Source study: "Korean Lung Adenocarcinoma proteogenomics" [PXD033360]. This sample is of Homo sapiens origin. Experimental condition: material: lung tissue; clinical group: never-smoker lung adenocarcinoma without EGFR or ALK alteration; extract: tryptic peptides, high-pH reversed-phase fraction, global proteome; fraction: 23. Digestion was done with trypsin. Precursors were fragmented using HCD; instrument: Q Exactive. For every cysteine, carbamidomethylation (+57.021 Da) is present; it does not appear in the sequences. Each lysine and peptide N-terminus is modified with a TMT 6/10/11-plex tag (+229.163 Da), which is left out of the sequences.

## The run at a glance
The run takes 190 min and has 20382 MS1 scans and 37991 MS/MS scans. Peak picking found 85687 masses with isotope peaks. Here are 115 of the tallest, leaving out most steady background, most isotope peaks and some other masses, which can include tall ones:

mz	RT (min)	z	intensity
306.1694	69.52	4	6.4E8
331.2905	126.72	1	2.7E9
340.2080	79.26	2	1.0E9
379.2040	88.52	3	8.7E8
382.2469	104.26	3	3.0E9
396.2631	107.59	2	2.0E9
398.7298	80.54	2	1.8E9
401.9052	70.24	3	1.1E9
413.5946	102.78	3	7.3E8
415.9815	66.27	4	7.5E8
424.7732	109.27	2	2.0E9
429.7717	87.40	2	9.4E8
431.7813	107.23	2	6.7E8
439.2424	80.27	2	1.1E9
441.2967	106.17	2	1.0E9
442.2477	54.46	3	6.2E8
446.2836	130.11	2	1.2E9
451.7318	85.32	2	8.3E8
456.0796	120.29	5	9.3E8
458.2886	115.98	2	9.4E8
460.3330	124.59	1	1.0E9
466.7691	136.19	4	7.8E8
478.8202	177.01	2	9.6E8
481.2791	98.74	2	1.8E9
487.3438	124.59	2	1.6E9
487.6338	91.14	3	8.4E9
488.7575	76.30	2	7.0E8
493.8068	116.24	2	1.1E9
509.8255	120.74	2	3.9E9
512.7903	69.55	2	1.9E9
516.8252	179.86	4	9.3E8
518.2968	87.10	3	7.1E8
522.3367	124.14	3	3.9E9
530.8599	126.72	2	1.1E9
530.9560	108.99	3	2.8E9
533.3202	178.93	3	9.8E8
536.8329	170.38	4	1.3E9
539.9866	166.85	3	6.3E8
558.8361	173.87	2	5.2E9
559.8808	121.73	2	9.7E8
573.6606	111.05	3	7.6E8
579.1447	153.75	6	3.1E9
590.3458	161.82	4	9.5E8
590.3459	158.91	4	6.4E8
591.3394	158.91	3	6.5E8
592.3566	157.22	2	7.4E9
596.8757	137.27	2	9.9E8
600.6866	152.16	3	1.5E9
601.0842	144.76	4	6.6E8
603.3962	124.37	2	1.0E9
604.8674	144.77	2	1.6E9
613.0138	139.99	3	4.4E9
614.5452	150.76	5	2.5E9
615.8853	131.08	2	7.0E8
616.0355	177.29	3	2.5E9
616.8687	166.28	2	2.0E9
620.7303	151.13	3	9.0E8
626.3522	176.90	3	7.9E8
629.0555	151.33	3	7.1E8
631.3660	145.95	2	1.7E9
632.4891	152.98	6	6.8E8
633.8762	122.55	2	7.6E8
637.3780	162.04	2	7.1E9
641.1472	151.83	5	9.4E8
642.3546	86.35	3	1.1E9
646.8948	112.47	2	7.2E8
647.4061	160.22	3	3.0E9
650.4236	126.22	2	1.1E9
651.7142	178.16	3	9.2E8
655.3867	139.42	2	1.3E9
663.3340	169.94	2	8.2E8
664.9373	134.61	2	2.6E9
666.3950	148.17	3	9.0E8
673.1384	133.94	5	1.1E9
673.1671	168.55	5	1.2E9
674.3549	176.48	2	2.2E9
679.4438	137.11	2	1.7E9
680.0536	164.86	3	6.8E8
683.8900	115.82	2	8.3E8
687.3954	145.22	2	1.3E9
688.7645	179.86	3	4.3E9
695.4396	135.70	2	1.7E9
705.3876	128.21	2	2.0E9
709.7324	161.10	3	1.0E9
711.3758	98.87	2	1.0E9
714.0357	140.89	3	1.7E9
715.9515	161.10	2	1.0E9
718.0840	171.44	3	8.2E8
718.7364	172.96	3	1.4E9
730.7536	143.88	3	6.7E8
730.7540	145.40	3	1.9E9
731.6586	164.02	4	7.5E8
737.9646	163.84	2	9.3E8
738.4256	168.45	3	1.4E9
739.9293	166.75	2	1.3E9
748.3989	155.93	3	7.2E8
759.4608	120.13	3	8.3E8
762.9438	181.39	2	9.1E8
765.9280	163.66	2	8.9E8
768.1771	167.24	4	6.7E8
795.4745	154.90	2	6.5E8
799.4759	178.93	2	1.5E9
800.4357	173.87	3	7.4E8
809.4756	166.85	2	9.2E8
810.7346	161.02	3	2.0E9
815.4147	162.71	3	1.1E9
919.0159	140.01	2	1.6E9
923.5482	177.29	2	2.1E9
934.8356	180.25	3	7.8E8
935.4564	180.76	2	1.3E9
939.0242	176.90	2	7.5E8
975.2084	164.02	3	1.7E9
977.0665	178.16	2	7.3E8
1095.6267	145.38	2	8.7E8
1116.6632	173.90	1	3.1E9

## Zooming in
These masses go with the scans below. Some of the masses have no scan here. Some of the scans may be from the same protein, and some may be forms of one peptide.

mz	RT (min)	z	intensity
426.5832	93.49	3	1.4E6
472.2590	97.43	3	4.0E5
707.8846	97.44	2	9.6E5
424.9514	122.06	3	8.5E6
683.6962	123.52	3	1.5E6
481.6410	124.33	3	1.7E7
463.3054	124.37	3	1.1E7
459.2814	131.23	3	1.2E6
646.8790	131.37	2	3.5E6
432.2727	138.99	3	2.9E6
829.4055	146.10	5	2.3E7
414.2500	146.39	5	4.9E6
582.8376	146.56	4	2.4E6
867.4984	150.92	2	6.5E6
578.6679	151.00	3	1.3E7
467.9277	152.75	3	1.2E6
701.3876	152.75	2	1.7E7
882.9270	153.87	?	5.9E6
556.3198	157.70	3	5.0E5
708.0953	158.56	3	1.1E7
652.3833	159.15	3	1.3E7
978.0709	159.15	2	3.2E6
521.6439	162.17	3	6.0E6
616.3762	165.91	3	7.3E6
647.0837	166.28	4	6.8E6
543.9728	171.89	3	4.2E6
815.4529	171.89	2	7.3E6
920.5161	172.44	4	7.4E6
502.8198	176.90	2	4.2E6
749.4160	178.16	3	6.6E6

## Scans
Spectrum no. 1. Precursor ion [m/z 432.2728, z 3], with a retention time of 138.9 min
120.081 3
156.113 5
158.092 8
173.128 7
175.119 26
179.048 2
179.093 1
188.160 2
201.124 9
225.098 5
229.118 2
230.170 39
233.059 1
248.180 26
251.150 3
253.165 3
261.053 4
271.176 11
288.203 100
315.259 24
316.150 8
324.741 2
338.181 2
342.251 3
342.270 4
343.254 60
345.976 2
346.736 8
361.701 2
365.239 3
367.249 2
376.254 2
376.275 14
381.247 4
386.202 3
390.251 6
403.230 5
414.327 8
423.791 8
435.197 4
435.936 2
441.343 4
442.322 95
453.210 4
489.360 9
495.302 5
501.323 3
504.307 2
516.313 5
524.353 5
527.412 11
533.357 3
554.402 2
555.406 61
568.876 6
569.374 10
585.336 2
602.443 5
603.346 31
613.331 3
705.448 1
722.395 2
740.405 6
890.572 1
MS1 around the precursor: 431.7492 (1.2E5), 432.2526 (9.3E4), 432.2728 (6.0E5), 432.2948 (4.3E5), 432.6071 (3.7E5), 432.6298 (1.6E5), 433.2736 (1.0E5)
Fragment annotation: 175.119 = y1+ +R | 288.203 = y2+ +L | 403.230 = y3+ +D | 516.313 = y4+ +L | 603.346 = y5+ +S | 740.405 = y6+ +H | 343.254 = b1+ +I | 442.322 = b2+ +V | 555.406 = b3+ +L | 346.736 = b4++ +H | 390.251 = b5++ +S | 504.307 = b7++ +LD | 158.092 = y1-NH3+ | 271.176 = y2-NH3+ | 386.202 = y3-NH3+ | 585.336 = y5-H2O+ | 722.395 = y6-H2O+ | 361.701 = y6-H2O++ | 381.247 = b5-H2O++ | 495.302 = b7-H2O++ | 315.259 = a1+ | 414.327 = a2+ | 527.412 = a3+ | 173.128 = internal SL-CO | 201.124 = internal SL | 225.098 = internal HS | 229.118 = internal LD | 251.150 = internal LH | 316.150 = internal SLD | 338.181 = internal LHS | 453.210 = internal HSLD | 230.170 = cleaved tag
Putative IDs:
1. IVLHSLDLR (prob. 99%)
From: tRNA (guanine(26)-N(2))-dimethyltransferase (TRMT1, Q9NXH9)

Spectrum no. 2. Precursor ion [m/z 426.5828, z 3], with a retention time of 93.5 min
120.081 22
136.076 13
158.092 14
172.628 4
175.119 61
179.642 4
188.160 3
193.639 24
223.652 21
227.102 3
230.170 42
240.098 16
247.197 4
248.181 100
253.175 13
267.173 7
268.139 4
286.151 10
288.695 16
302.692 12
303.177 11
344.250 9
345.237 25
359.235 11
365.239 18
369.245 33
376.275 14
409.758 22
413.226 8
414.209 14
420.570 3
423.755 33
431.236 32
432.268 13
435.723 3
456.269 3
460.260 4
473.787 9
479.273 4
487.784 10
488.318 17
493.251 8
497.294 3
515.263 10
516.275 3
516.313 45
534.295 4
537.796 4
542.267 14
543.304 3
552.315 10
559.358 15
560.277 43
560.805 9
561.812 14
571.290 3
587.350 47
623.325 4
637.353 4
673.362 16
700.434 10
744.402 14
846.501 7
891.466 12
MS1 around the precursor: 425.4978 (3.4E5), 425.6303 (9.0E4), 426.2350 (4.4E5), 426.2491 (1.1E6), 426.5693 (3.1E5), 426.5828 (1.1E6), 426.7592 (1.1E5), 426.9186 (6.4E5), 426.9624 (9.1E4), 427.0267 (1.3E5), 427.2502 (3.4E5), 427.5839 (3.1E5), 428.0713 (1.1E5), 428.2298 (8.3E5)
Fragment annotation: 175.119 = y1+ +R | 303.177 = y2+ +Q | 431.236 = y3+ +Q | 560.277 = y4+ +E | 673.362 = y5+ +L | 744.402 = y6+ +A | 891.466 = y7+ +F | 193.639 = b1++ +R | 267.173 = b2++ +F | 302.692 = b3++ +A | 359.235 = b4++ +L | 846.501 = b5+ +E | 423.755 = b5++ | 487.784 = b6++ +Q | 158.092 = y1-NH3+ | 286.151 = y2-NH3+ | 413.226 = y3-H2O+ | 414.209 = y3-NH3+ | 542.267 = y4-H2O+ | 516.313 = b2-NH3+ | 587.350 = b3-NH3+ | 700.434 = b4-NH3+ | 479.273 = b6-NH3++ | 543.304 = b7-NH3++ | 420.570 = precursor-NH3+++ | 120.081 = immonium F | 230.170 = cleaved tag
Putative IDs:
1. RFALEQQR selected as M+1 (prob. 99%)
From: Nucleolar protein 14 (NOP14, P78316)

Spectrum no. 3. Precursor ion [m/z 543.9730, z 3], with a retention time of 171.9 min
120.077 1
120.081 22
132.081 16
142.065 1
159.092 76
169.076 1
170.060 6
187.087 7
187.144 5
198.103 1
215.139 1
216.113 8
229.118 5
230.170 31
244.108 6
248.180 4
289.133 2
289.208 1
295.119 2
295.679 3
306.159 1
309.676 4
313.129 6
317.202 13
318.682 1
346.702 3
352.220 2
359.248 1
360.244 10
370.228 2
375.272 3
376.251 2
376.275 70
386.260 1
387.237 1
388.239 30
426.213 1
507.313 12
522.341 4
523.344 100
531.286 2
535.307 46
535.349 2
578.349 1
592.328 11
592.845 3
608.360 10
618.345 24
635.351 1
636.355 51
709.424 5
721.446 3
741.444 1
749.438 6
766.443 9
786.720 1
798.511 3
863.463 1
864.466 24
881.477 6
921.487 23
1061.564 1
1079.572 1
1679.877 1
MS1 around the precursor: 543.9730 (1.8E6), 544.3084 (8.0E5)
Fragment annotation: 376.275 = y1+ +K | 523.344 = y2+ +F | 709.424 = y3+ +W | 766.443 = y4+ +G | 881.477 = y5+ +D | 317.202 = b1+ +S | 388.239 = b2+ +A | 535.307 = b3+ +F | 636.355 = b4+ +T | 749.438 = b5+ +L | 864.466 = b6+ +D | 921.487 = b7+ +G | 359.248 = y1-NH3+ | 346.702 = y3-NH3++ | 863.463 = y5-H2O+ | 370.228 = b2-H2O+ | 618.345 = b4-H2O+ | 289.208 = a1+ | 360.244 = a2+ | 507.313 = a3+ | 608.360 = a4+ | 721.446 = a5+ | 187.144 = internal TL-CO | 215.139 = internal TL | 216.113 = internal GW-CO | 229.118 = internal LD | 244.108 = internal GW | 120.081 = immonium F | 159.092 = immonium W | 230.170 = cleaved tag
Putative IDs:
1. SAFTLDGWFK (prob. 99%)
From: Malonate--CoA ligase ACSF3, mitochondrial (ACSF3, Q4G176)

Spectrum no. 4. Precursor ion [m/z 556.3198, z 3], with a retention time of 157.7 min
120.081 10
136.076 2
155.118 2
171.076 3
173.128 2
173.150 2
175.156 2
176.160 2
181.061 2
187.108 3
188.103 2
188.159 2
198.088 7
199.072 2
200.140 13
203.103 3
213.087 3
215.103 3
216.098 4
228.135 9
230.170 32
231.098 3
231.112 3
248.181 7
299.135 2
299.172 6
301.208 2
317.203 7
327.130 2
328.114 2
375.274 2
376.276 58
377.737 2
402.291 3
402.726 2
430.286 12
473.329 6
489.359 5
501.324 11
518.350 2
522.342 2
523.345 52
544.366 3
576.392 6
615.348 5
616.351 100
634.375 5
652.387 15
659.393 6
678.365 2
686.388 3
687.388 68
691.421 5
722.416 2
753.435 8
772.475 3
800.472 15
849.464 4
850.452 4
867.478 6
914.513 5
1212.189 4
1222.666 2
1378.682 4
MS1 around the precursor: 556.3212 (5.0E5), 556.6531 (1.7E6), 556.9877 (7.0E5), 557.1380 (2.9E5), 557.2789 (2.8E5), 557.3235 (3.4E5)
Fragment annotation: 376.276 = y1+ +K | 523.345 = y2+ +F | 652.387 = y3+ +E | 753.435 = y4+ +T | 867.478 = y5+ +N | 317.203 = b1+ +S | 430.286 = b2+ +L | 501.324 = b3+ +A | 616.351 = b4+ +D | 687.388 = b5+ +A | 800.472 = b6+ +I | 914.513 = b7+ +N | 634.375 = y3-H2O+ | 849.464 = y5-H2O+ | 850.452 = y5-NH3+ | 402.291 = a2+ | 473.329 = a3+ | 659.393 = a5+ | 772.475 = a6+ | 188.103 = internal NT-CO | 198.088 = internal NT-H2O | 200.140 = internal IN-CO | 203.103 = internal TE-CO | 213.087 = internal TE-H2O | 216.098 = internal NT | 228.135 = internal IN | 231.098 = internal TE | 299.172 = internal AIN | 120.081 = immonium F | 230.170 = cleaved tag
Putative IDs:
1. SLADAINTEFK (prob. 99%)
From: Vimentin (VIM, P08670)

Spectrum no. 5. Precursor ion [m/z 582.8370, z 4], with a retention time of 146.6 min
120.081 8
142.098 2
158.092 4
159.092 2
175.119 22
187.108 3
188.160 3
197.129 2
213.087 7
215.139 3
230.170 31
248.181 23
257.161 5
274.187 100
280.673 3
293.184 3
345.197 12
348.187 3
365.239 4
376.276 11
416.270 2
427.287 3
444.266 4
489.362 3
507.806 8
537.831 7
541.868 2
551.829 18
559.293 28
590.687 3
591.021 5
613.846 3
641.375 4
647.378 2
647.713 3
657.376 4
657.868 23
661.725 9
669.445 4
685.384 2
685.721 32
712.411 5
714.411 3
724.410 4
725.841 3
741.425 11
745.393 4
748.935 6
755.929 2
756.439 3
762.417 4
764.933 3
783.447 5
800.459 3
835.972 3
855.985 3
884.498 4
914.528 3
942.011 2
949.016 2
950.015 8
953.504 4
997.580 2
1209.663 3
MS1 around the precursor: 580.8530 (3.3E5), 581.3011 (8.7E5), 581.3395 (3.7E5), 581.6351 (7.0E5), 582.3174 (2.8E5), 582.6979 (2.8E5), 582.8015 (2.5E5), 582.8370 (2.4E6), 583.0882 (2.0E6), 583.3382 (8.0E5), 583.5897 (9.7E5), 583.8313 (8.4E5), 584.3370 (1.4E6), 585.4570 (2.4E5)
Fragment annotation: 175.119 = y1+ +R | 274.187 = y2+ +V | 507.806 = y9++ | 613.846 = y11++ +PD | 590.687 = y14+++ +VSK | 345.197 = b1+ +D | 444.266 = b2+ +V | 559.293 = b3+ +D | 745.393 = b5+ +VS | 551.829 = b6++ +K | 657.868 = b8++ +PD | 714.411 = b9++ +L | 764.933 = b10++ +T | 835.972 = b12++ +AA | 647.378 = b14+++ +LR | 685.721 = b15+++ +D | 158.092 = y1-NH3+ | 257.161 = y2-NH3+ | 641.375 = y5-NH3+ | 712.411 = y6-NH3+ | 783.447 = y7-NH3+ | 884.498 = y8-NH3+ | 997.580 = y9-NH3+ | 1209.663 = y11-NH3+ | 755.929 = b10-H2O++ | 416.270 = a2+ | 187.108 = internal VS | 197.129 = internal LT-H2O | 213.087 = internal PD | 215.139 = internal LT | 657.376 = internal SKPD | 230.170 = cleaved tag | 591.021 = y14+++ M+1 | 647.713 = b14+++ M+1
Putative IDs:
1. DVDVSKPDLTAALRDVR (prob. 99%)
From: Vimentin (VIM, P08670)

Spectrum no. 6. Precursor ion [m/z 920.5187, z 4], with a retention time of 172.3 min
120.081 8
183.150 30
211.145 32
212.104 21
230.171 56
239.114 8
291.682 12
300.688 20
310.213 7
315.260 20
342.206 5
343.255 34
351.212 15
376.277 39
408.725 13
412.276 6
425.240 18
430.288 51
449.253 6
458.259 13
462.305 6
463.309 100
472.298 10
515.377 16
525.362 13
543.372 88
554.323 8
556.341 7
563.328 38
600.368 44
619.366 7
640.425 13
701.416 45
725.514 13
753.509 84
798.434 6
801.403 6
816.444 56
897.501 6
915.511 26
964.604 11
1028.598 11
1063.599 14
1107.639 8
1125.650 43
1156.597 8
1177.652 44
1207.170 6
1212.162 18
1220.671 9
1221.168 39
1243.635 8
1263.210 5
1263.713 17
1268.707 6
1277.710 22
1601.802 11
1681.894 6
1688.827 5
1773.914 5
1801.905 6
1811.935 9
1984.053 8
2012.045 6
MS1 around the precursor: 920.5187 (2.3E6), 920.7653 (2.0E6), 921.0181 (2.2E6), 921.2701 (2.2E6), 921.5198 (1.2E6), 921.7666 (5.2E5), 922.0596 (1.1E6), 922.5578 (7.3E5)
Fragment annotation: 376.277 = y1+ +K | 463.309 = y2+ +S | 600.368 = y3+ +H | 300.688 = y3++ | 701.416 = y4+ +T | 351.212 = y4++ | 816.444 = y5+ +D | 408.725 = y5++ | 915.511 = y6+ +V | 458.259 = y6++ | 1028.598 = y7+ +L | 1125.650 = y8+ +P | 563.328 = y8++ | 343.255 = b1+ +I | 430.288 = b2+ +S | 543.372 = b3+ +L | 640.425 = b4+ +P | 753.509 = b5+ +L | 964.604 = b7+ +PN | 1063.599 = b17++ | 1177.652 = b19++ +LD | 1221.168 = b20++ +S | 1277.710 = b21++ +L | 291.682 = y3-H2O++ | 342.206 = y4-H2O++ | 798.434 = y5-H2O+ | 897.501 = y6-H2O+ | 449.253 = y6-H2O++ | 1107.639 = y8-H2O+ | 554.323 = y8-H2O++ | 412.276 = b2-H2O+ | 525.362 = b3-H2O+ | 1268.707 = b10-NH3+ | 1212.162 = b20-H2O++ | 315.260 = a1+ | 515.377 = a3+ | 725.514 = a5+ | 183.150 = internal LP-CO | 211.145 = internal LP | 212.104 = internal PN | 239.114 = internal TH | 310.213 = internal PLV | 425.240 = internal PLVD | 120.081 = immonium F | 230.171 = cleaved tag
Putative IDs:
1. ISLPLPNFSSLNLRETNLDSLPLVDTHSK (prob. 99%)
From: Vimentin (VIM, P08670)

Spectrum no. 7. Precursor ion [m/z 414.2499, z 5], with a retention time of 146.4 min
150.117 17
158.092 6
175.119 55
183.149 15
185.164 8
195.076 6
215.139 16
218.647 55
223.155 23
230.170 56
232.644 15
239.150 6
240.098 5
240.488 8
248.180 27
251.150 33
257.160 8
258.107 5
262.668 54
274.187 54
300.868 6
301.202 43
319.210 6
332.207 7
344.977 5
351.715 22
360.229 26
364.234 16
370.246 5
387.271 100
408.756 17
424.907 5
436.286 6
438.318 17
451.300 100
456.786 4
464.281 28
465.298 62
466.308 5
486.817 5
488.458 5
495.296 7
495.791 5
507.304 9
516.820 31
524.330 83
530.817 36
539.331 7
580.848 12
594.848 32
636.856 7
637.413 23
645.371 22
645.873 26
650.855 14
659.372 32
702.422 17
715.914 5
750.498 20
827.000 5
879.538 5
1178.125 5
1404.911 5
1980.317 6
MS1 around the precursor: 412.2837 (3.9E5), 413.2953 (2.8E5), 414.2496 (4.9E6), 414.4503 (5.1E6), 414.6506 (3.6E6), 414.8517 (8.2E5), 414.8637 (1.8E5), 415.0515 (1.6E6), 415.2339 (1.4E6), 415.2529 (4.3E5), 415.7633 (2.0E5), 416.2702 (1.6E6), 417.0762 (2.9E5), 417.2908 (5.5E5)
Fragment annotation: 175.119 = y1+ +R | 274.187 = y2+ +V | 387.271 = y3+ +I | 524.330 = y4+ +H | 262.668 = y4++ | 637.413 = y5+ +L | 319.210 = y5++ | 750.498 = y6+ +L | 879.538 = y7+ +E | 464.281 = b2+ +PH | 232.644 = b2++ | 360.229 = b4++ +VR | 240.488 = b4+++ | 408.756 = b5++ +P | 465.298 = b6++ +I | 530.817 = b7++ +M | 594.848 = b8++ +Q | 659.372 = b9++ +E | 715.914 = b10++ +L | 158.092 = y1-NH3+ | 257.160 = y2-NH3+ | 370.246 = y3-NH3+ | 507.304 = y4-NH3+ | 495.296 = y8-H2O++ | 495.791 = y8-NH3++ | 702.422 = b4-NH3+ | 351.715 = b4-NH3++ | 456.786 = b6-NH3++ | 650.855 = b9-NH3++ | 436.286 = a2+ | 223.155 = internal LH-CO | 240.098 = internal QE-H2O | 251.150 = internal LH | 258.107 = internal QE | 364.234 = internal LLH | 230.170 = cleaved tag
Putative IDs:
1. PHVRPIMQELLHIVR (prob. 99%)
From: Importin-8 (IPO8, O15397)

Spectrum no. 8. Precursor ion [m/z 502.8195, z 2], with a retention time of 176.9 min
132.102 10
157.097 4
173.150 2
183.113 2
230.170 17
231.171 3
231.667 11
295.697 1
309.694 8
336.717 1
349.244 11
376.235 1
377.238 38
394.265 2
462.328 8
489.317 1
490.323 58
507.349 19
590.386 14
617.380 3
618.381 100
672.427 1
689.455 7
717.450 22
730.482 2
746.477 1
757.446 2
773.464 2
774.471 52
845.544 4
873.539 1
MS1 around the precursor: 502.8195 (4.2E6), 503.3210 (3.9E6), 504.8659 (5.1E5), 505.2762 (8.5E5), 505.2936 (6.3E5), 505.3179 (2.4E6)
Fragment annotation: 132.102 = y1+ +I | 231.171 = y2+ +V | 377.238 = b1+ +F | 490.323 = b2+ +I | 618.381 = b3+ +Q | 717.450 = b4+ +V | 774.471 = b5+ +G | 873.539 = b6+ +V | 757.446 = b5-NH3+ | 349.244 = a1+ | 462.328 = a2+ | 590.386 = a3+ | 689.455 = a4+ | 746.477 = a5+ | 845.544 = a6+ | 157.097 = internal VG | 230.170 = cleaved tag
Putative IDs:
1. FIQVGVI (prob. 99%)
From: Complement factor B (CFB, P00751)

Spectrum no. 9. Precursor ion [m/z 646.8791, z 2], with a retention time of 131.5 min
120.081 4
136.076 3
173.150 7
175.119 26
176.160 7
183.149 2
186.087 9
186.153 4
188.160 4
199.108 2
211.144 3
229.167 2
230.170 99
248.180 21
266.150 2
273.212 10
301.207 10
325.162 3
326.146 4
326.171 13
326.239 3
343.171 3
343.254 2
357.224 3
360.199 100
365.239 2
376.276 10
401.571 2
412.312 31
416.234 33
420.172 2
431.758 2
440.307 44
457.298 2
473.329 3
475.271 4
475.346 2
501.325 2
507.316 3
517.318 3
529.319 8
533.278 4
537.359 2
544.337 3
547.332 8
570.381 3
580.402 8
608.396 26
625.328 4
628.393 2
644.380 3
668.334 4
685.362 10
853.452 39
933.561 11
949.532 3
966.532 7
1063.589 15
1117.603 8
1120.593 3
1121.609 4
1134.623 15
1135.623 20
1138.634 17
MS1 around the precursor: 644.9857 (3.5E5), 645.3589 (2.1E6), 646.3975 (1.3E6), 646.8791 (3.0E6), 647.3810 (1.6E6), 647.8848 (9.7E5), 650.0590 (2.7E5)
Fragment annotation: 175.119 = y1+ +R | 360.199 = y3+ +GQ | 685.362 = y6+ +PLD | 853.452 = y8+ +PA | 966.532 = y9+ +L | 440.307 = b2+ +PL | 537.359 = b3+ +P | 608.396 = b4+ +A | 933.561 = b7+ +PLD | 343.171 = y3-NH3+ | 668.334 = y6-NH3+ | 412.312 = a2+ | 580.402 = a4+ | 183.149 = internal LP-CO | 186.087 = internal GQ | 211.144 = internal LP | 266.150 = internal PAP | 326.171 = internal PLD | 230.170 = cleaved tag
Putative IDs:
1. PLPAPLDGQR (prob. 99%)
From: U4/U6 small nuclear ribonucleoprotein Prp31 (PRPF31, Q8WWY3)

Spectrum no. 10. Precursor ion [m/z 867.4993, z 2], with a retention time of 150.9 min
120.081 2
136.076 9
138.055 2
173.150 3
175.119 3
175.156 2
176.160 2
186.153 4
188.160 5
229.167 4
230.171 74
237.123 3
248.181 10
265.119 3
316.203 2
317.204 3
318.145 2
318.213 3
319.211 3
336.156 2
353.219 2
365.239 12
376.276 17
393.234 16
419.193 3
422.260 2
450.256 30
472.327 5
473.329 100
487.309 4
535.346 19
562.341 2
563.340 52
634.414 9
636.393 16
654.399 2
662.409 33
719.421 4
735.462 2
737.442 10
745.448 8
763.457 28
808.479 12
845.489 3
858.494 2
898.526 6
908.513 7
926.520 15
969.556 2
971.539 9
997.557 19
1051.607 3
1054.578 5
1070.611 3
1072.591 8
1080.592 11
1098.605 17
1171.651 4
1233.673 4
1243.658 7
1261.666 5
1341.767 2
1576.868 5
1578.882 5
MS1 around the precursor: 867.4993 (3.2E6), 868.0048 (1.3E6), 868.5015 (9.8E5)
Fragment annotation: 376.276 = y1+ +K | 473.329 = y2+ +P | 636.393 = y3+ +Y | 737.442 = y4+ +T | 808.479 = y5+ +A | 971.539 = y6+ +Y | 1072.591 = y7+ +T | 1171.651 = y8+ +V | 1341.767 = y10+ +GL | 393.234 = b1+ +Y | 450.256 = b2+ +G | 563.340 = b3+ +L | 662.409 = b4+ +V | 763.457 = b5+ +T | 926.520 = b6+ +Y | 997.557 = b7+ +A | 1098.605 = b8+ +T | 1261.666 = b9+ +Y | 1054.578 = y7-H2O+ | 745.448 = b5-H2O+ | 908.513 = b6-H2O+ | 1080.592 = b8-H2O+ | 1243.658 = b9-H2O+ | 365.239 = a1+ | 422.260 = a2+ | 535.346 = a3+ | 634.414 = a4+ | 735.462 = a5+ | 898.526 = a6+ | 969.556 = a7+ | 1070.611 = a8+ | 1233.673 = a9+ | 858.494 = precursor-H2O++ | 237.123 = internal TY-CO | 265.119 = internal TY | 318.145 = internal TYA-H2O | 336.156 = internal TYA | 136.076 = immonium Y | 230.171 = cleaved tag
Putative IDs:
1. YGLVTYATYPK (prob. 99%)
From: Complement factor B (CFB, P00751)

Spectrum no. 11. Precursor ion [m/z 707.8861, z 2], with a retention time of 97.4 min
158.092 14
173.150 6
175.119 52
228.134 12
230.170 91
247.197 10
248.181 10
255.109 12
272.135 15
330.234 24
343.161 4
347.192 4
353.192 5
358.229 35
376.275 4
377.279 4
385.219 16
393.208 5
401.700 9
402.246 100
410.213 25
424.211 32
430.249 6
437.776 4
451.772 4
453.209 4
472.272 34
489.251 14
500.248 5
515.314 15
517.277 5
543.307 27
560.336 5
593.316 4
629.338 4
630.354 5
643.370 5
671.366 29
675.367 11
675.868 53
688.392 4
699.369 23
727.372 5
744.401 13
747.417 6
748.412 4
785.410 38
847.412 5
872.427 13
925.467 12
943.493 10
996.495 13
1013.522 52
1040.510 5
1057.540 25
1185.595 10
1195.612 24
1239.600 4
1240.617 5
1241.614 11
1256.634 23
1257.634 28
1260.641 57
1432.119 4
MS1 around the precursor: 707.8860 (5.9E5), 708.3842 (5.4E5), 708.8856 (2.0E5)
Fragment annotation: 175.119 = y1+ +R | 402.246 = y3+ +LN | 517.277 = y4+ +D | 630.354 = y5+ +L | 744.401 = y6+ +N | 943.493 = y8+ +AQ | 1057.540 = y9+ +N | 358.229 = b1+ +Q | 472.272 = b2+ +N | 543.307 = b3+ +A | 671.366 = b4+ +Q | 785.410 = b5+ +N | 1013.522 = b7+ +LD | 158.092 = y1-NH3+ | 272.135 = y2-NH3+ | 385.219 = y3-NH3+ | 500.248 = y4-NH3+ | 727.372 = y6-NH3+ | 1040.510 = y9-NH3+ | 996.495 = b7-NH3+ | 330.234 = a1+ | 515.314 = a3+ | 643.370 = a4+ | 699.369 = precursor-NH3++ | 228.134 = internal NL | 343.161 = internal NLD | 230.170 = cleaved tag
Putative IDs:
1. QNAQNLDLNR (prob. 99%)
From: Carboxypeptidase Z (CPZ, Q66K79)

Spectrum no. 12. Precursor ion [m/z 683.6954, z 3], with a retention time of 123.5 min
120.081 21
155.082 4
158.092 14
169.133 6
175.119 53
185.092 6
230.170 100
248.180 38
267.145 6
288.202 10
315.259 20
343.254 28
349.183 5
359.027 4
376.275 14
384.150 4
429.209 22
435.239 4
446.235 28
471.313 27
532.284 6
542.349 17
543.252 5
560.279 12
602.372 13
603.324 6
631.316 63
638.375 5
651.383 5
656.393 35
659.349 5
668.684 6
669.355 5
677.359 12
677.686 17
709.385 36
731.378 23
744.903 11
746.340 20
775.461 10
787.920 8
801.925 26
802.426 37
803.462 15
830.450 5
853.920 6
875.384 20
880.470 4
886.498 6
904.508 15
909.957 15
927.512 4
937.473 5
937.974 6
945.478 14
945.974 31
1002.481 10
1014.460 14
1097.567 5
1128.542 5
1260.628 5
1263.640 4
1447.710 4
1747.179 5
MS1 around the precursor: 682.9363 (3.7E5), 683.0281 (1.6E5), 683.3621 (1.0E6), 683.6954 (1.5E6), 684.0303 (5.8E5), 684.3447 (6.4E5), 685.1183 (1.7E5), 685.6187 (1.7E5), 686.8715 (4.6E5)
Fragment annotation: 175.119 = y1+ +R | 349.183 = y3+ +SS | 446.235 = y4+ +P | 560.279 = y5+ +N | 631.316 = y6+ +A | 746.340 = y7+ +D | 875.384 = y8+ +E | 343.254 = b1+ +L | 471.313 = b2+ +Q | 542.349 = b3+ +A | 656.393 = b4+ +N | 803.462 = b5+ +F | 904.508 = b6+ +T | 709.385 = b10++ | 744.903 = b11++ +A | 801.925 = b12++ +N | 158.092 = y1-NH3+ | 429.209 = y4-NH3+ | 543.252 = y5-NH3+ | 1014.460 = y9-NH3+ | 886.498 = b6-H2O+ | 315.259 = a1+ | 775.461 = a5+ | 677.359 = precursor-H2O+++ | 677.686 = precursor-NH3+++ | 185.092 = internal PS | 120.081 = immonium F | 230.170 = cleaved tag | 802.426 = b12++ M+1
Putative IDs:
1. LQANFTIREDANPSSR selected as M+1 (prob. 99%)
From: tRNA (guanine(26)-N(2))-dimethyltransferase (TRMT1, Q9NXH9)

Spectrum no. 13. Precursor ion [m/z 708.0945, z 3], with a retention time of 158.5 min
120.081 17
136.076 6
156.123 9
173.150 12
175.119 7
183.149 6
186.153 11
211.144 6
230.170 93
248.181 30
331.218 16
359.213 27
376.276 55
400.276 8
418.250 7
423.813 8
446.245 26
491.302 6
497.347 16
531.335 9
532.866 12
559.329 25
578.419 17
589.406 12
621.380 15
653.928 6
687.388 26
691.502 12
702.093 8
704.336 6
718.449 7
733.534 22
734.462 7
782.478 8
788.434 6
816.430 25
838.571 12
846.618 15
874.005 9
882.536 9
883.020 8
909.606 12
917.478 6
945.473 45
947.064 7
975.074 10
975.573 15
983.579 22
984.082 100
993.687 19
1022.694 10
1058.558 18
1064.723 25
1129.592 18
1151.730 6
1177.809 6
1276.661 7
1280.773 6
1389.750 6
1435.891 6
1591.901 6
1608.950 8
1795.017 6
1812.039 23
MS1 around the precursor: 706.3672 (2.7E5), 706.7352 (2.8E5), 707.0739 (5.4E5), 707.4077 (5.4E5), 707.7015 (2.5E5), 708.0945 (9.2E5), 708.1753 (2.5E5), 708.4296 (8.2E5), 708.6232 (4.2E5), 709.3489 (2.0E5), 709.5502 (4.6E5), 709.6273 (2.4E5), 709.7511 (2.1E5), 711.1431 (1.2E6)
Fragment annotation: 376.276 = y1+ +K | 733.534 = y2+ +K | 846.618 = y3+ +L | 423.813 = y3++ | 993.687 = y4+ +F | 497.347 = y4++ | 1064.723 = y5+ +A | 532.866 = y5++ | 1177.809 = y6+ +I | 589.406 = y6++ | 653.928 = y7++ +E | 1435.891 = y8+ +E | 718.449 = y8++ | 782.478 = y9++ +Q | 882.536 = y11++ +SL | 359.213 = b1+ +E | 446.245 = b2+ +S | 559.329 = b3+ +L | 687.388 = b4+ +Q | 816.430 = b5+ +E | 945.473 = b6+ +E | 1058.558 = b7+ +I | 1129.592 = b8+ +A | 1276.661 = b9+ +F | 1389.750 = b10+ +L | 874.005 = b11++ +K | 331.218 = a1+ | 418.250 = a2+ | 531.335 = a3+ | 788.434 = a5+ | 917.478 = a6+ | 702.093 = precursor-H2O+++ | 120.081 = immonium F | 230.170 = cleaved tag
Putative IDs:
1. ESLQEEIAFLKK (prob. 99%)
From: Vimentin (VIM, P08670)

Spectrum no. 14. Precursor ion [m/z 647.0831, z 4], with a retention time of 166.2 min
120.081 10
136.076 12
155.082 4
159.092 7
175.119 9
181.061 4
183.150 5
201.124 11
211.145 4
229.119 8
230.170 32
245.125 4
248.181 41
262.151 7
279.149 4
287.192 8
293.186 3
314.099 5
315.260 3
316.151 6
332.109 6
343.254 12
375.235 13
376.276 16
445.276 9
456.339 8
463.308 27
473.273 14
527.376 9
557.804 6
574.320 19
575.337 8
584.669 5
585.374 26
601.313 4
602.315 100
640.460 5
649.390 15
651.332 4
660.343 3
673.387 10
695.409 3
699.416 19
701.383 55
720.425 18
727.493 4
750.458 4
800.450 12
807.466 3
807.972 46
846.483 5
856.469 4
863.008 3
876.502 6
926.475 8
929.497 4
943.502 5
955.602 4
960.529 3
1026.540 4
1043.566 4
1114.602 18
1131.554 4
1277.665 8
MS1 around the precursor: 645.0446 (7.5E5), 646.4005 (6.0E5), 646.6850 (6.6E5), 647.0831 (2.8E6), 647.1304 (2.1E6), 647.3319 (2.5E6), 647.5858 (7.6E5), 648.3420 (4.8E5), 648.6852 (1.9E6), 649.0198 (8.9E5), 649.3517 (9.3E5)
Fragment annotation: 175.119 = y1+ +R | 262.151 = y2+ +S | 375.235 = y3+ +I | 585.374 = y5+ +PI | 699.416 = y6+ +N | 846.483 = y7+ +F | 960.529 = y8+ +N | 287.192 = b1+ +G | 473.273 = b2+ +W | 602.315 = b3+ +E | 701.383 = b4+ +V | 800.450 = b5+ +V | 929.497 = b6+ +E | 1131.554 = b8+ +SD | 245.125 = y2-NH3+ | 943.502 = y8-NH3+ | 1043.566 = y9-CH4SO+ | 1114.602 = y10-CH4SO+ | 1277.665 = y11-CH4SO+ | 445.276 = a2+ | 574.320 = a3+ | 673.387 = a4+ | 183.150 = internal PI-CO | 201.124 = internal IS | 211.145 = internal PI | 229.119 = internal EV | 314.099 = internal ESD-H2O | 316.151 = internal VES | 332.109 = internal ESD | 120.081 = immonium F | 136.076 = immonium Y | 159.092 = immonium W | 230.170 = cleaved tag
Putative IDs:
1. GWEVVESDLYAM[Oxidation]NFNPIISR (prob. 90%)
From: NAD(P)H dehydrogenase [quinone] 1 (NQO1, P15559)

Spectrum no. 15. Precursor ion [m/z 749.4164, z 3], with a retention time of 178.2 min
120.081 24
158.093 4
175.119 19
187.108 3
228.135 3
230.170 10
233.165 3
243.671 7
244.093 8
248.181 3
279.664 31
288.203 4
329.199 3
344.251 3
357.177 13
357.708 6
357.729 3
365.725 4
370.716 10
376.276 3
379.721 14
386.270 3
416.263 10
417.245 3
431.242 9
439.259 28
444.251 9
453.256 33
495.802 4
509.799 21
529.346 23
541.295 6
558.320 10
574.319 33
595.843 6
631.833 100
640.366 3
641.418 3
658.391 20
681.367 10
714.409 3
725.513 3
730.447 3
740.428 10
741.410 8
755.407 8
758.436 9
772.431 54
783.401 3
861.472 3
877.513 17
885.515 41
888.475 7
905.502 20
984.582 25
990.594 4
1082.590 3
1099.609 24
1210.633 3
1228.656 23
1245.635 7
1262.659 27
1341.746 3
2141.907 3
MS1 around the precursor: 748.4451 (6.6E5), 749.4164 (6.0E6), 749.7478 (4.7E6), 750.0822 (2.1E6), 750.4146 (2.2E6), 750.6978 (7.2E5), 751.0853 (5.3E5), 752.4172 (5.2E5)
Fragment annotation: 175.119 = y1+ +R | 288.203 = y2+ +L | 416.263 = y3+ +Q | 529.346 = y4+ +I | 658.391 = y5+ +E | 772.431 = y6+ +N | 885.515 = y7+ +L | 984.582 = y8+ +V | 1099.609 = y9+ +D | 1228.656 = y10+ +E | 1341.746 = y11+ +L | 386.270 = b1+ +R | 558.320 = b3+ +GD | 279.664 = b3++ | 329.199 = b4++ +V | 758.436 = b5+ +T | 379.721 = b5++ | 905.502 = b6+ +F | 453.256 = b6++ | 509.799 = b7++ +L | 574.319 = b8++ +E | 1262.659 = b9+ +D | 631.833 = b9++ | 681.367 = b10++ +V | 158.093 = y1-NH3+ | 755.407 = y6-NH3+ | 1082.590 = y9-NH3+ | 1210.633 = y10-H2O+ | 541.295 = b3-NH3+ | 640.366 = b4-NH3+ | 740.428 = b5-H2O+ | 741.410 = b5-NH3+ | 370.716 = b5-H2O++ | 888.475 = b6-NH3+ | 444.251 = b6-H2O++ | 1245.635 = b9-NH3+ | 877.513 = a6+ | 228.135 = internal LN | 244.093 = internal NE | 357.177 = internal LNE | 120.081 = immonium F | 230.170 = cleaved tag
Putative IDs:
1. RGDVTFLEDVLNEIQLR (prob. 99%)
From: Probable arginine--tRNA ligase, mitochondrial (RARS2, Q5T160)

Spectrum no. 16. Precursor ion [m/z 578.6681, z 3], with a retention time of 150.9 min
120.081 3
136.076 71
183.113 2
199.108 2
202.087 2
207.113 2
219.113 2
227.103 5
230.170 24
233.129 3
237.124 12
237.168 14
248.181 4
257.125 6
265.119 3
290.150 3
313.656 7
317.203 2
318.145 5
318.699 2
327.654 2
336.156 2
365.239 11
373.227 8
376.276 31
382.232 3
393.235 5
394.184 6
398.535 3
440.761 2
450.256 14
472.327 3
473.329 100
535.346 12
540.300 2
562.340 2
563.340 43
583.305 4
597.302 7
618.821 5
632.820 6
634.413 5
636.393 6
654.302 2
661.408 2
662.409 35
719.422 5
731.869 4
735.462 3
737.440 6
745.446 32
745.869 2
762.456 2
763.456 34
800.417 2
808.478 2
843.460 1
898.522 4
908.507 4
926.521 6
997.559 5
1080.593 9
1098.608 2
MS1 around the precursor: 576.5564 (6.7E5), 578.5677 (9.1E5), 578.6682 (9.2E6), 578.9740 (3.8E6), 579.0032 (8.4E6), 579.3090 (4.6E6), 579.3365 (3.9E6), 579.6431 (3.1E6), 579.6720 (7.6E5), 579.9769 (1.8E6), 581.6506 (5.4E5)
Same neutral mass as scan 10, in a different charge state and at about the same time. Shared peaks include scan 10's b6+, b7+, b8+, y1+, y2+, y3+, y4+ and y5+.
Fragment annotation: 376.276 = y1+ +K | 473.329 = y2+ +P | 237.168 = y2++ | 636.393 = y3+ +Y | 318.699 = y3++ | 737.440 = y4+ +T | 808.478 = y5+ +A | 393.235 = b1+ +Y | 450.256 = b2+ +G | 563.340 = b3+ +L | 662.409 = b4+ +V | 763.456 = b5+ +T | 926.521 = b6+ +Y | 997.559 = b7+ +A | 1098.608 = b8+ +T | 745.446 = b5-H2O+ | 908.507 = b6-H2O+ | 1080.593 = b8-H2O+ | 365.239 = a1+ | 535.346 = a3+ | 634.413 = a4+ | 735.462 = a5+ | 898.522 = a6+ | 237.124 = internal TY-CO | 265.119 = internal TY | 318.145 = internal TYA-H2O | 336.156 = internal TYA | 136.076 = immonium Y | 230.170 = cleaved tag
Putative IDs:
1. YGLVTYATYPK (prob. 99%)
From: Complement factor B (CFB, P00751)

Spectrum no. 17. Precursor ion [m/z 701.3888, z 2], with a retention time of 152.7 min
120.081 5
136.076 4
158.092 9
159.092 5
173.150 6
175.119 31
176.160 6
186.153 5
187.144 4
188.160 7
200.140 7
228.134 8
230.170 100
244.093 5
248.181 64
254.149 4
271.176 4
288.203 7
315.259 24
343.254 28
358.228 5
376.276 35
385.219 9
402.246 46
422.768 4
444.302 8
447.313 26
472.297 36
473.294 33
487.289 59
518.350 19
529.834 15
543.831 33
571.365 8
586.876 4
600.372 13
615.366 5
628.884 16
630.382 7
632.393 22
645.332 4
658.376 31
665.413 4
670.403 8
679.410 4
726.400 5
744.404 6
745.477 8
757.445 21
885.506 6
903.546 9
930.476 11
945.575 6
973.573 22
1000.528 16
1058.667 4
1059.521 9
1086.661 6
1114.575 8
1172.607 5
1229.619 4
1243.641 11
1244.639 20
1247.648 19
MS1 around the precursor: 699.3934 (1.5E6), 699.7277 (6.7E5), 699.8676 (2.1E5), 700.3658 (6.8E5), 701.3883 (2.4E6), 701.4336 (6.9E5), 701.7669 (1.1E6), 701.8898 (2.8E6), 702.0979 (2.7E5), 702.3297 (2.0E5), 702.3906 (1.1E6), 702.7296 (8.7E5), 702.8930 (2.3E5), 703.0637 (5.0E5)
Fragment annotation: 175.119 = y1+ +R | 288.203 = y2+ +I | 402.246 = y3+ +N | 645.332 = y5+ +QD | 744.404 = y6+ +V | 930.476 = y7+ +W | 1059.521 = y8+ +E | 343.254 = b1+ +L | 472.297 = b2+ +E | 658.376 = b3+ +W | 757.445 = b4+ +V | 885.506 = b5+ +Q | 1000.528 = b6+ +D | 1114.575 = b7+ +N | 158.092 = y1-NH3+ | 271.176 = y2-NH3+ | 385.219 = y3-NH3+ | 315.259 = a1+ | 444.302 = a2+ | 630.382 = a3+ | 159.092 = immonium W | 230.170 = cleaved tag
Putative IDs:
1. LEWVQDNIR (prob. 99%)
From: Pre-mRNA-processing factor 6 (PRPF6, O94906)

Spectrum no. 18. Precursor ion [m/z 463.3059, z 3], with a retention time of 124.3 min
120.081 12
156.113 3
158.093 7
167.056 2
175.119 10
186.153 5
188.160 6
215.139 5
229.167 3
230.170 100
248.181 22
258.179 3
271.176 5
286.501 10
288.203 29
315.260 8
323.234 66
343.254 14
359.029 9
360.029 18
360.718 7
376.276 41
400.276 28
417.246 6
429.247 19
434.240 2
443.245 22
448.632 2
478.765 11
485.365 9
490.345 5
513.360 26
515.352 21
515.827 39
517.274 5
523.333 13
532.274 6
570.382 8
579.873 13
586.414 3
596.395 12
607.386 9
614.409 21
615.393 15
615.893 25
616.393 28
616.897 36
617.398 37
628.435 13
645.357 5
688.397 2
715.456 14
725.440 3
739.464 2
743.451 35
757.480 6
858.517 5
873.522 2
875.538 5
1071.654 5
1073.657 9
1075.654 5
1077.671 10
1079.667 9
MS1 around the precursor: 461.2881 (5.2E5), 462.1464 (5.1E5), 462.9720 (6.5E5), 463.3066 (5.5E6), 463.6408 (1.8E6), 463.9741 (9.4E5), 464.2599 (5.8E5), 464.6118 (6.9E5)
Fragment annotation: 376.276 = y1+ +K | 323.234 = y3++ +IR | 523.333 = y7++ | 343.254 = b1+ +L | 400.276 = b2+ +G | 513.360 = b3+ +L | 614.409 = b4+ +T | 743.451 = b5+ +E | 515.352 = y2-NH3+ | 258.179 = y2-NH3++ | 628.435 = y3-NH3+ | 757.480 = y4-NH3+ | 858.517 = y5-NH3+ | 596.395 = b4-H2O+ | 725.440 = b5-H2O+ | 315.260 = a1+ | 485.365 = a3+ | 586.414 = a4+ | 715.456 = a5+ | 230.170 = cleaved tag
Putative IDs:
1. LGLTEIRK (prob. 99%)
From: U4/U6 small nuclear ribonucleoprotein Prp31 (PRPF31, Q8WWY3)

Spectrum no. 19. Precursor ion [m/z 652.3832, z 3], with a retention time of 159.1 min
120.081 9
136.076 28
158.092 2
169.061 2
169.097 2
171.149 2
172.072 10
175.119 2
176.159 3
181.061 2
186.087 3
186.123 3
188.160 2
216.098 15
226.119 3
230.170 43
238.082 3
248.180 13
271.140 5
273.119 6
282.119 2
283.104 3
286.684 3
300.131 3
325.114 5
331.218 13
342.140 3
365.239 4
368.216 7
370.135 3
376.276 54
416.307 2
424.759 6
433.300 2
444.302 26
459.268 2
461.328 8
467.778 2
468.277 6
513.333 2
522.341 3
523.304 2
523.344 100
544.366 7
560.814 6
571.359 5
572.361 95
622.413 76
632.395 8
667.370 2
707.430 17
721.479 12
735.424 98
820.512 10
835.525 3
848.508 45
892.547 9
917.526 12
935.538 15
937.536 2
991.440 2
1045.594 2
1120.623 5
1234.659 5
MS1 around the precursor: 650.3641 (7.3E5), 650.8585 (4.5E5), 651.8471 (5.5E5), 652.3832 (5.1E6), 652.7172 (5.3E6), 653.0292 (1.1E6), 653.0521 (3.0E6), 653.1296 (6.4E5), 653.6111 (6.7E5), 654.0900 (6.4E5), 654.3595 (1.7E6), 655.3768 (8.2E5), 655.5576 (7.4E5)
Fragment annotation: 376.276 = y1+ +K | 523.344 = y2+ +F | 622.413 = y3+ +V | 721.479 = y4+ +V | 835.525 = y5+ +N | 892.547 = y6+ +G | 331.218 = b1+ +T | 444.302 = b2+ +L | 572.361 = b3+ +Q | 735.424 = b4+ +Y | 848.508 = b5+ +L | 935.538 = b6+ +S | 1120.623 = b8+ +QG | 1234.659 = b9+ +N | 917.526 = b6-H2O+ | 1045.594 = b7-H2O+ | 416.307 = a2+ | 544.366 = a3+ | 707.430 = a4+ | 820.512 = a5+ | 158.092 = internal QG-CO | 172.072 = internal GN | 186.087 = internal QG | 216.098 = internal SQ | 271.140 = internal GNV | 273.119 = internal SQG | 300.131 = internal QGN | 120.081 = immonium F | 136.076 = immonium Y | 230.170 = cleaved tag
Putative IDs:
1. TLQYLSQGNVVFK (prob. 99%)
From: Small ribosomal subunit protein mS25 (MRPS25, P82663)

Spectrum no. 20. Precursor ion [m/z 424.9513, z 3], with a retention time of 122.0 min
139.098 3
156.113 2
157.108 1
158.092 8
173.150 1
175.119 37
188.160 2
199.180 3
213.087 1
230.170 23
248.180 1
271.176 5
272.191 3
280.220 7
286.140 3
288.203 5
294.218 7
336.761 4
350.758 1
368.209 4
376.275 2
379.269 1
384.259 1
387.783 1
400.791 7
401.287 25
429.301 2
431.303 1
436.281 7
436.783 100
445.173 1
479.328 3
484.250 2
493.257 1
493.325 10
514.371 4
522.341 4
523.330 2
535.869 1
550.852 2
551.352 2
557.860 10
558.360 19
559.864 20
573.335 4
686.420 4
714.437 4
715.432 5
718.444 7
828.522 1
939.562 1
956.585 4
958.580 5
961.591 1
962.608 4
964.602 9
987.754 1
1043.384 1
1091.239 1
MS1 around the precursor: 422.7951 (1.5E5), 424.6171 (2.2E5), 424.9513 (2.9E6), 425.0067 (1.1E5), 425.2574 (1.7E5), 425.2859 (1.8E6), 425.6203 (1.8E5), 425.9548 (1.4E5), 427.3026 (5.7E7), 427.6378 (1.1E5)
Fragment annotation: 175.119 = y1+ +R | 288.203 = y2+ +L | 401.287 = y3+ +I | 573.335 = y5+ +GD | 686.420 = y6+ +I | 294.218 = b1++ +K | 350.758 = b2++ +I | 379.269 = b3++ +G | 436.783 = b4++ +D | 493.325 = b5++ +I | 157.108 = y1-H2O+ | 158.092 = y1-NH3+ | 271.176 = y2-NH3+ | 384.259 = y3-NH3+ | 286.140 = internal IGD | 230.170 = cleaved tag
Putative IDs:
1. KIGDILR (prob. 99%)
From: Pre-mRNA-processing factor 6 (PRPF6, O94906)

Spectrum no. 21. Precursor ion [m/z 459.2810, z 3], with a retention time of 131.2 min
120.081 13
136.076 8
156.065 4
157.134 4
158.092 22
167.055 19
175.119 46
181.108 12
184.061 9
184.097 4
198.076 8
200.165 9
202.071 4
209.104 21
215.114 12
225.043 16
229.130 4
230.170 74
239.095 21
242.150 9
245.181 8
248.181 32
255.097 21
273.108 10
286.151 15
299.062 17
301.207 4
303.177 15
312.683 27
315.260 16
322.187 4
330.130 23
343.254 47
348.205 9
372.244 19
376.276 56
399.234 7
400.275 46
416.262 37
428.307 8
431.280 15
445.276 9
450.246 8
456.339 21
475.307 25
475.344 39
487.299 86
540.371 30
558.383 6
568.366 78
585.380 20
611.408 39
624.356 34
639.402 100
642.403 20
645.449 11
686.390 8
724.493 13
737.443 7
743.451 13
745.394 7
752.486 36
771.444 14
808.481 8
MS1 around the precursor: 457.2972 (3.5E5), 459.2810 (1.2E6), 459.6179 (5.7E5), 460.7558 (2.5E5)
Fragment annotation: 175.119 = y1+ +R | 303.177 = y3+ +GA | 416.262 = y4+ +L | 487.299 = y5+ +A | 624.356 = y6+ +H | 312.683 = y6++ | 737.443 = y7+ +L | 808.481 = y8+ +A | 343.254 = b1+ +L | 400.275 = b2+ +G | 568.366 = b4+ +PA | 639.402 = b5+ +A | 752.486 = b6+ +L | 445.276 = b7++ +H | 158.092 = y1-NH3+ | 229.130 = y2-NH3+ | 286.151 = y3-NH3+ | 399.234 = y4-NH3+ | 315.260 = a1+ | 540.371 = a4+ | 611.408 = a5+ | 724.493 = a6+ | 181.108 = internal HA-CO | 209.104 = internal HA | 242.150 = internal ALG | 322.187 = internal ALH | 230.170 = cleaved tag
Putative IDs:
1. LGPAALHALGAR (prob. 90%)
From: ATPase family gene 2 protein homolog B (AFG2B, Q9BVQ7)

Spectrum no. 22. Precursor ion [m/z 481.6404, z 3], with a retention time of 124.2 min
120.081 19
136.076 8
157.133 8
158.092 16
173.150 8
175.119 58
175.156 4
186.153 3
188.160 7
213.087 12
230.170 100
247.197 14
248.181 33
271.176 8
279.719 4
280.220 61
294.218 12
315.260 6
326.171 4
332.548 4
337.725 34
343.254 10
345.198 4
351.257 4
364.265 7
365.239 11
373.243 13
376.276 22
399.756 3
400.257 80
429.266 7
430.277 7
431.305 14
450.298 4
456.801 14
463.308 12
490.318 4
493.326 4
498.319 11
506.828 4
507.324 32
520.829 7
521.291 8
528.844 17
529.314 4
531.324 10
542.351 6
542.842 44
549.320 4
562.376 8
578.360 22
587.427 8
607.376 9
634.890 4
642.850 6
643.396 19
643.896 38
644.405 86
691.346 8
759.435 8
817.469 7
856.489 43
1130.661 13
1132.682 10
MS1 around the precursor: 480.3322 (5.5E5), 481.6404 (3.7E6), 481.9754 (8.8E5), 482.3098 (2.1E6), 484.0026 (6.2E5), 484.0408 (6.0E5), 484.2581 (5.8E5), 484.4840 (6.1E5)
Fragment annotation: 175.119 = y1+ +R | 430.277 = y4+ +AAL | 531.324 = y5+ +T | 644.405 = y6+ +L | 759.435 = y7+ +D | 856.489 = y8+ +P | 587.427 = b1+ +K | 294.218 = b1++ | 400.257 = b3++ +PD | 456.801 = b4++ +L | 507.324 = b5++ +T | 542.842 = b6++ +A | 578.360 = b7++ +A | 158.092 = y1-NH3+ | 271.176 = y2-NH3+ | 498.319 = b5-H2O++ | 213.087 = internal PD | 326.171 = internal PDL | 230.170 = cleaved tag
Putative IDs:
1. KPDLTAALR (prob. 99%)
From: Vimentin (VIM, P08670) (or a close relative)

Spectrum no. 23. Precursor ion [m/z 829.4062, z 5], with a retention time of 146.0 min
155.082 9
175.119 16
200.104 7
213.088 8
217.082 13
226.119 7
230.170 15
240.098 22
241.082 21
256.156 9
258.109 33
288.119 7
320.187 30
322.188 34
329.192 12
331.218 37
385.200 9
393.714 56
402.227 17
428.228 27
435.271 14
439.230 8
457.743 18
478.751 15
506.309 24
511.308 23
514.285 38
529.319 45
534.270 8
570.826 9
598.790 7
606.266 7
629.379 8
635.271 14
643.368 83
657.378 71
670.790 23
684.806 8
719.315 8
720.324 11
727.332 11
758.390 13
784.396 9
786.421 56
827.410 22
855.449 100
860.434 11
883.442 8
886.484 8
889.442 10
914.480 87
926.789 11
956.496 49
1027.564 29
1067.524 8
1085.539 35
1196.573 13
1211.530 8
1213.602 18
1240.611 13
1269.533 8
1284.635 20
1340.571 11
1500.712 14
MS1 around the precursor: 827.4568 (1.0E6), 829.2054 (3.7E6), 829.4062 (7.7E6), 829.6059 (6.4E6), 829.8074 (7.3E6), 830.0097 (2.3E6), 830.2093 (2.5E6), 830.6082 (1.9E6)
Fragment annotation: 175.119 = y1+ +R | 322.188 = y2+ +F | 435.271 = y3+ +I | 506.309 = y4+ +A | 643.368 = y5+ +H | 758.390 = y6+ +D | 855.449 = y7+ +P | 428.228 = y7++ | 956.496 = y8+ +T | 478.751 = y8++ | 1085.539 = y9+ +E | 1213.602 = y10+ +Q | 1284.635 = y11+ +A | 1500.712 = y13+ +SE | 331.218 = b1+ +T | 529.319 = b3+ +PT | 657.378 = b4+ +Q | 786.421 = b5+ +E | 914.480 = b6+ +Q | 1027.564 = b7+ +L | 1067.524 = y9-H2O+ | 534.270 = y9-H2O++ | 1196.573 = y10-NH3+ | 598.790 = y10-NH3++ | 511.308 = b3-H2O+ | 629.379 = a4+ | 886.484 = a6+ | 200.104 = internal AQ | 213.088 = internal PD | 217.082 = internal SE | 240.098 = internal QE-H2O | 258.109 = internal QE | 288.119 = internal SEA | 230.170 = cleaved tag
Putative IDs:
1. TPTQEQLLAAAM[Oxidation]AAARGEDEDEVSEAQETPDHAIFR (prob. 90%)
From: Adipocyte enhancer-binding protein 1 (AEBP1, Q8IUX7)

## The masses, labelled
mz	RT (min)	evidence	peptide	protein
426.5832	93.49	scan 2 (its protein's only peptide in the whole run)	RFALEQQR selected as M+1	NOP14 (rests on one peptide)
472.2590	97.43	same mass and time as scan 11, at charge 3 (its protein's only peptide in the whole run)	QNAQNLDLNR	CPZ (rests on one peptide)
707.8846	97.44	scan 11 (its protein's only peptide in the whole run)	QNAQNLDLNR	CPZ (rests on one peptide)
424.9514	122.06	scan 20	KIGDILR	PRPF6
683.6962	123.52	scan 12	LQANFTIREDANPSSR selected as M+1	TRMT1
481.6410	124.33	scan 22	KPDLTAALR	VIM (or a close relative)
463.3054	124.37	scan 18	LGLTEIRK	PRPF31
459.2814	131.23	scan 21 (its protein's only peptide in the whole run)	LGPAALHALGAR	AFG2B (rests on one peptide)
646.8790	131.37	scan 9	PLPAPLDGQR	PRPF31
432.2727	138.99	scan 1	IVLHSLDLR	TRMT1
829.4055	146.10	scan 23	TPTQEQLLAAAM[Oxidation]AAARGEDEDEVSEAQETPDHAIFR	AEBP1
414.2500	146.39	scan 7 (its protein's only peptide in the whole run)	PHVRPIMQELLHIVR	IPO8 (rests on one peptide)
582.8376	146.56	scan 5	DVDVSKPDLTAALRDVR	VIM
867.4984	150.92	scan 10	YGLVTYATYPK	CFB
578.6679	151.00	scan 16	YGLVTYATYPK	CFB
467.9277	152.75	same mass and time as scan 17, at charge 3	LEWVQDNIR	PRPF6
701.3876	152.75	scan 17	LEWVQDNIR	PRPF6
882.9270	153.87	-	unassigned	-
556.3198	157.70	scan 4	SLADAINTEFK	VIM
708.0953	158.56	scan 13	ESLQEEIAFLKK	VIM
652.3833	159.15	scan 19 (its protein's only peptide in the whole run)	TLQYLSQGNVVFK	MRPS25 (rests on one peptide)
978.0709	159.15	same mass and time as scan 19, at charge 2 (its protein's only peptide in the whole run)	TLQYLSQGNVVFK	MRPS25 (rests on one peptide)
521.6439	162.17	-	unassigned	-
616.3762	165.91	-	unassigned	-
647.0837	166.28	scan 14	GWEVVESDLYAM[Oxidation]NFNPIISR	NQO1
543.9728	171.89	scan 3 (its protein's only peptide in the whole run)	SAFTLDGWFK	ACSF3 (rests on one peptide)
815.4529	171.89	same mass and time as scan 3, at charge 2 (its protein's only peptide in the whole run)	SAFTLDGWFK	ACSF3 (rests on one peptide)
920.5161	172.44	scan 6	ISLPLPNFSSLNLRETNLDSLPLVDTHSK	VIM
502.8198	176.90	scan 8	FIQVGVI	CFB
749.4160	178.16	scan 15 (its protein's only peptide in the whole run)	RGDVTFLEDVLNEIQLR	RARS2 (rests on one peptide)

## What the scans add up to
- Scans 1 and 12: 2 peptides of tRNA (guanine(26)-N(2))-dimethyltransferase (TRMT1, Q9NXH9). These scans cover residues 294-302 and 529-544 of its 659 residues.
- Scans 4, 5, 6, 13 and 22: 5 peptides of Vimentin (VIM, P08670). These scans cover residues 87-97, 225-236, 257-273 and 411-439 of its 466 residues. 1 of the peptides could also come from a close relative.
- Scans 8, 10 and 16: 2 peptides of Complement factor B (CFB, P00751). These scans cover residues 309-319 and 711-717 of its 764 residues.
- Scans 9 and 18: 2 peptides of U4/U6 small nuclear ribonucleoprotein Prp31 (PRPF31, Q8WWY3). These scans cover residues 342-351 and 366-373 of its 499 residues.
- Scans 17 and 20: 2 peptides of Pre-mRNA-processing factor 6 (PRPF6, O94906). These scans cover residues 684-692 and 925-931 of its 941 residues.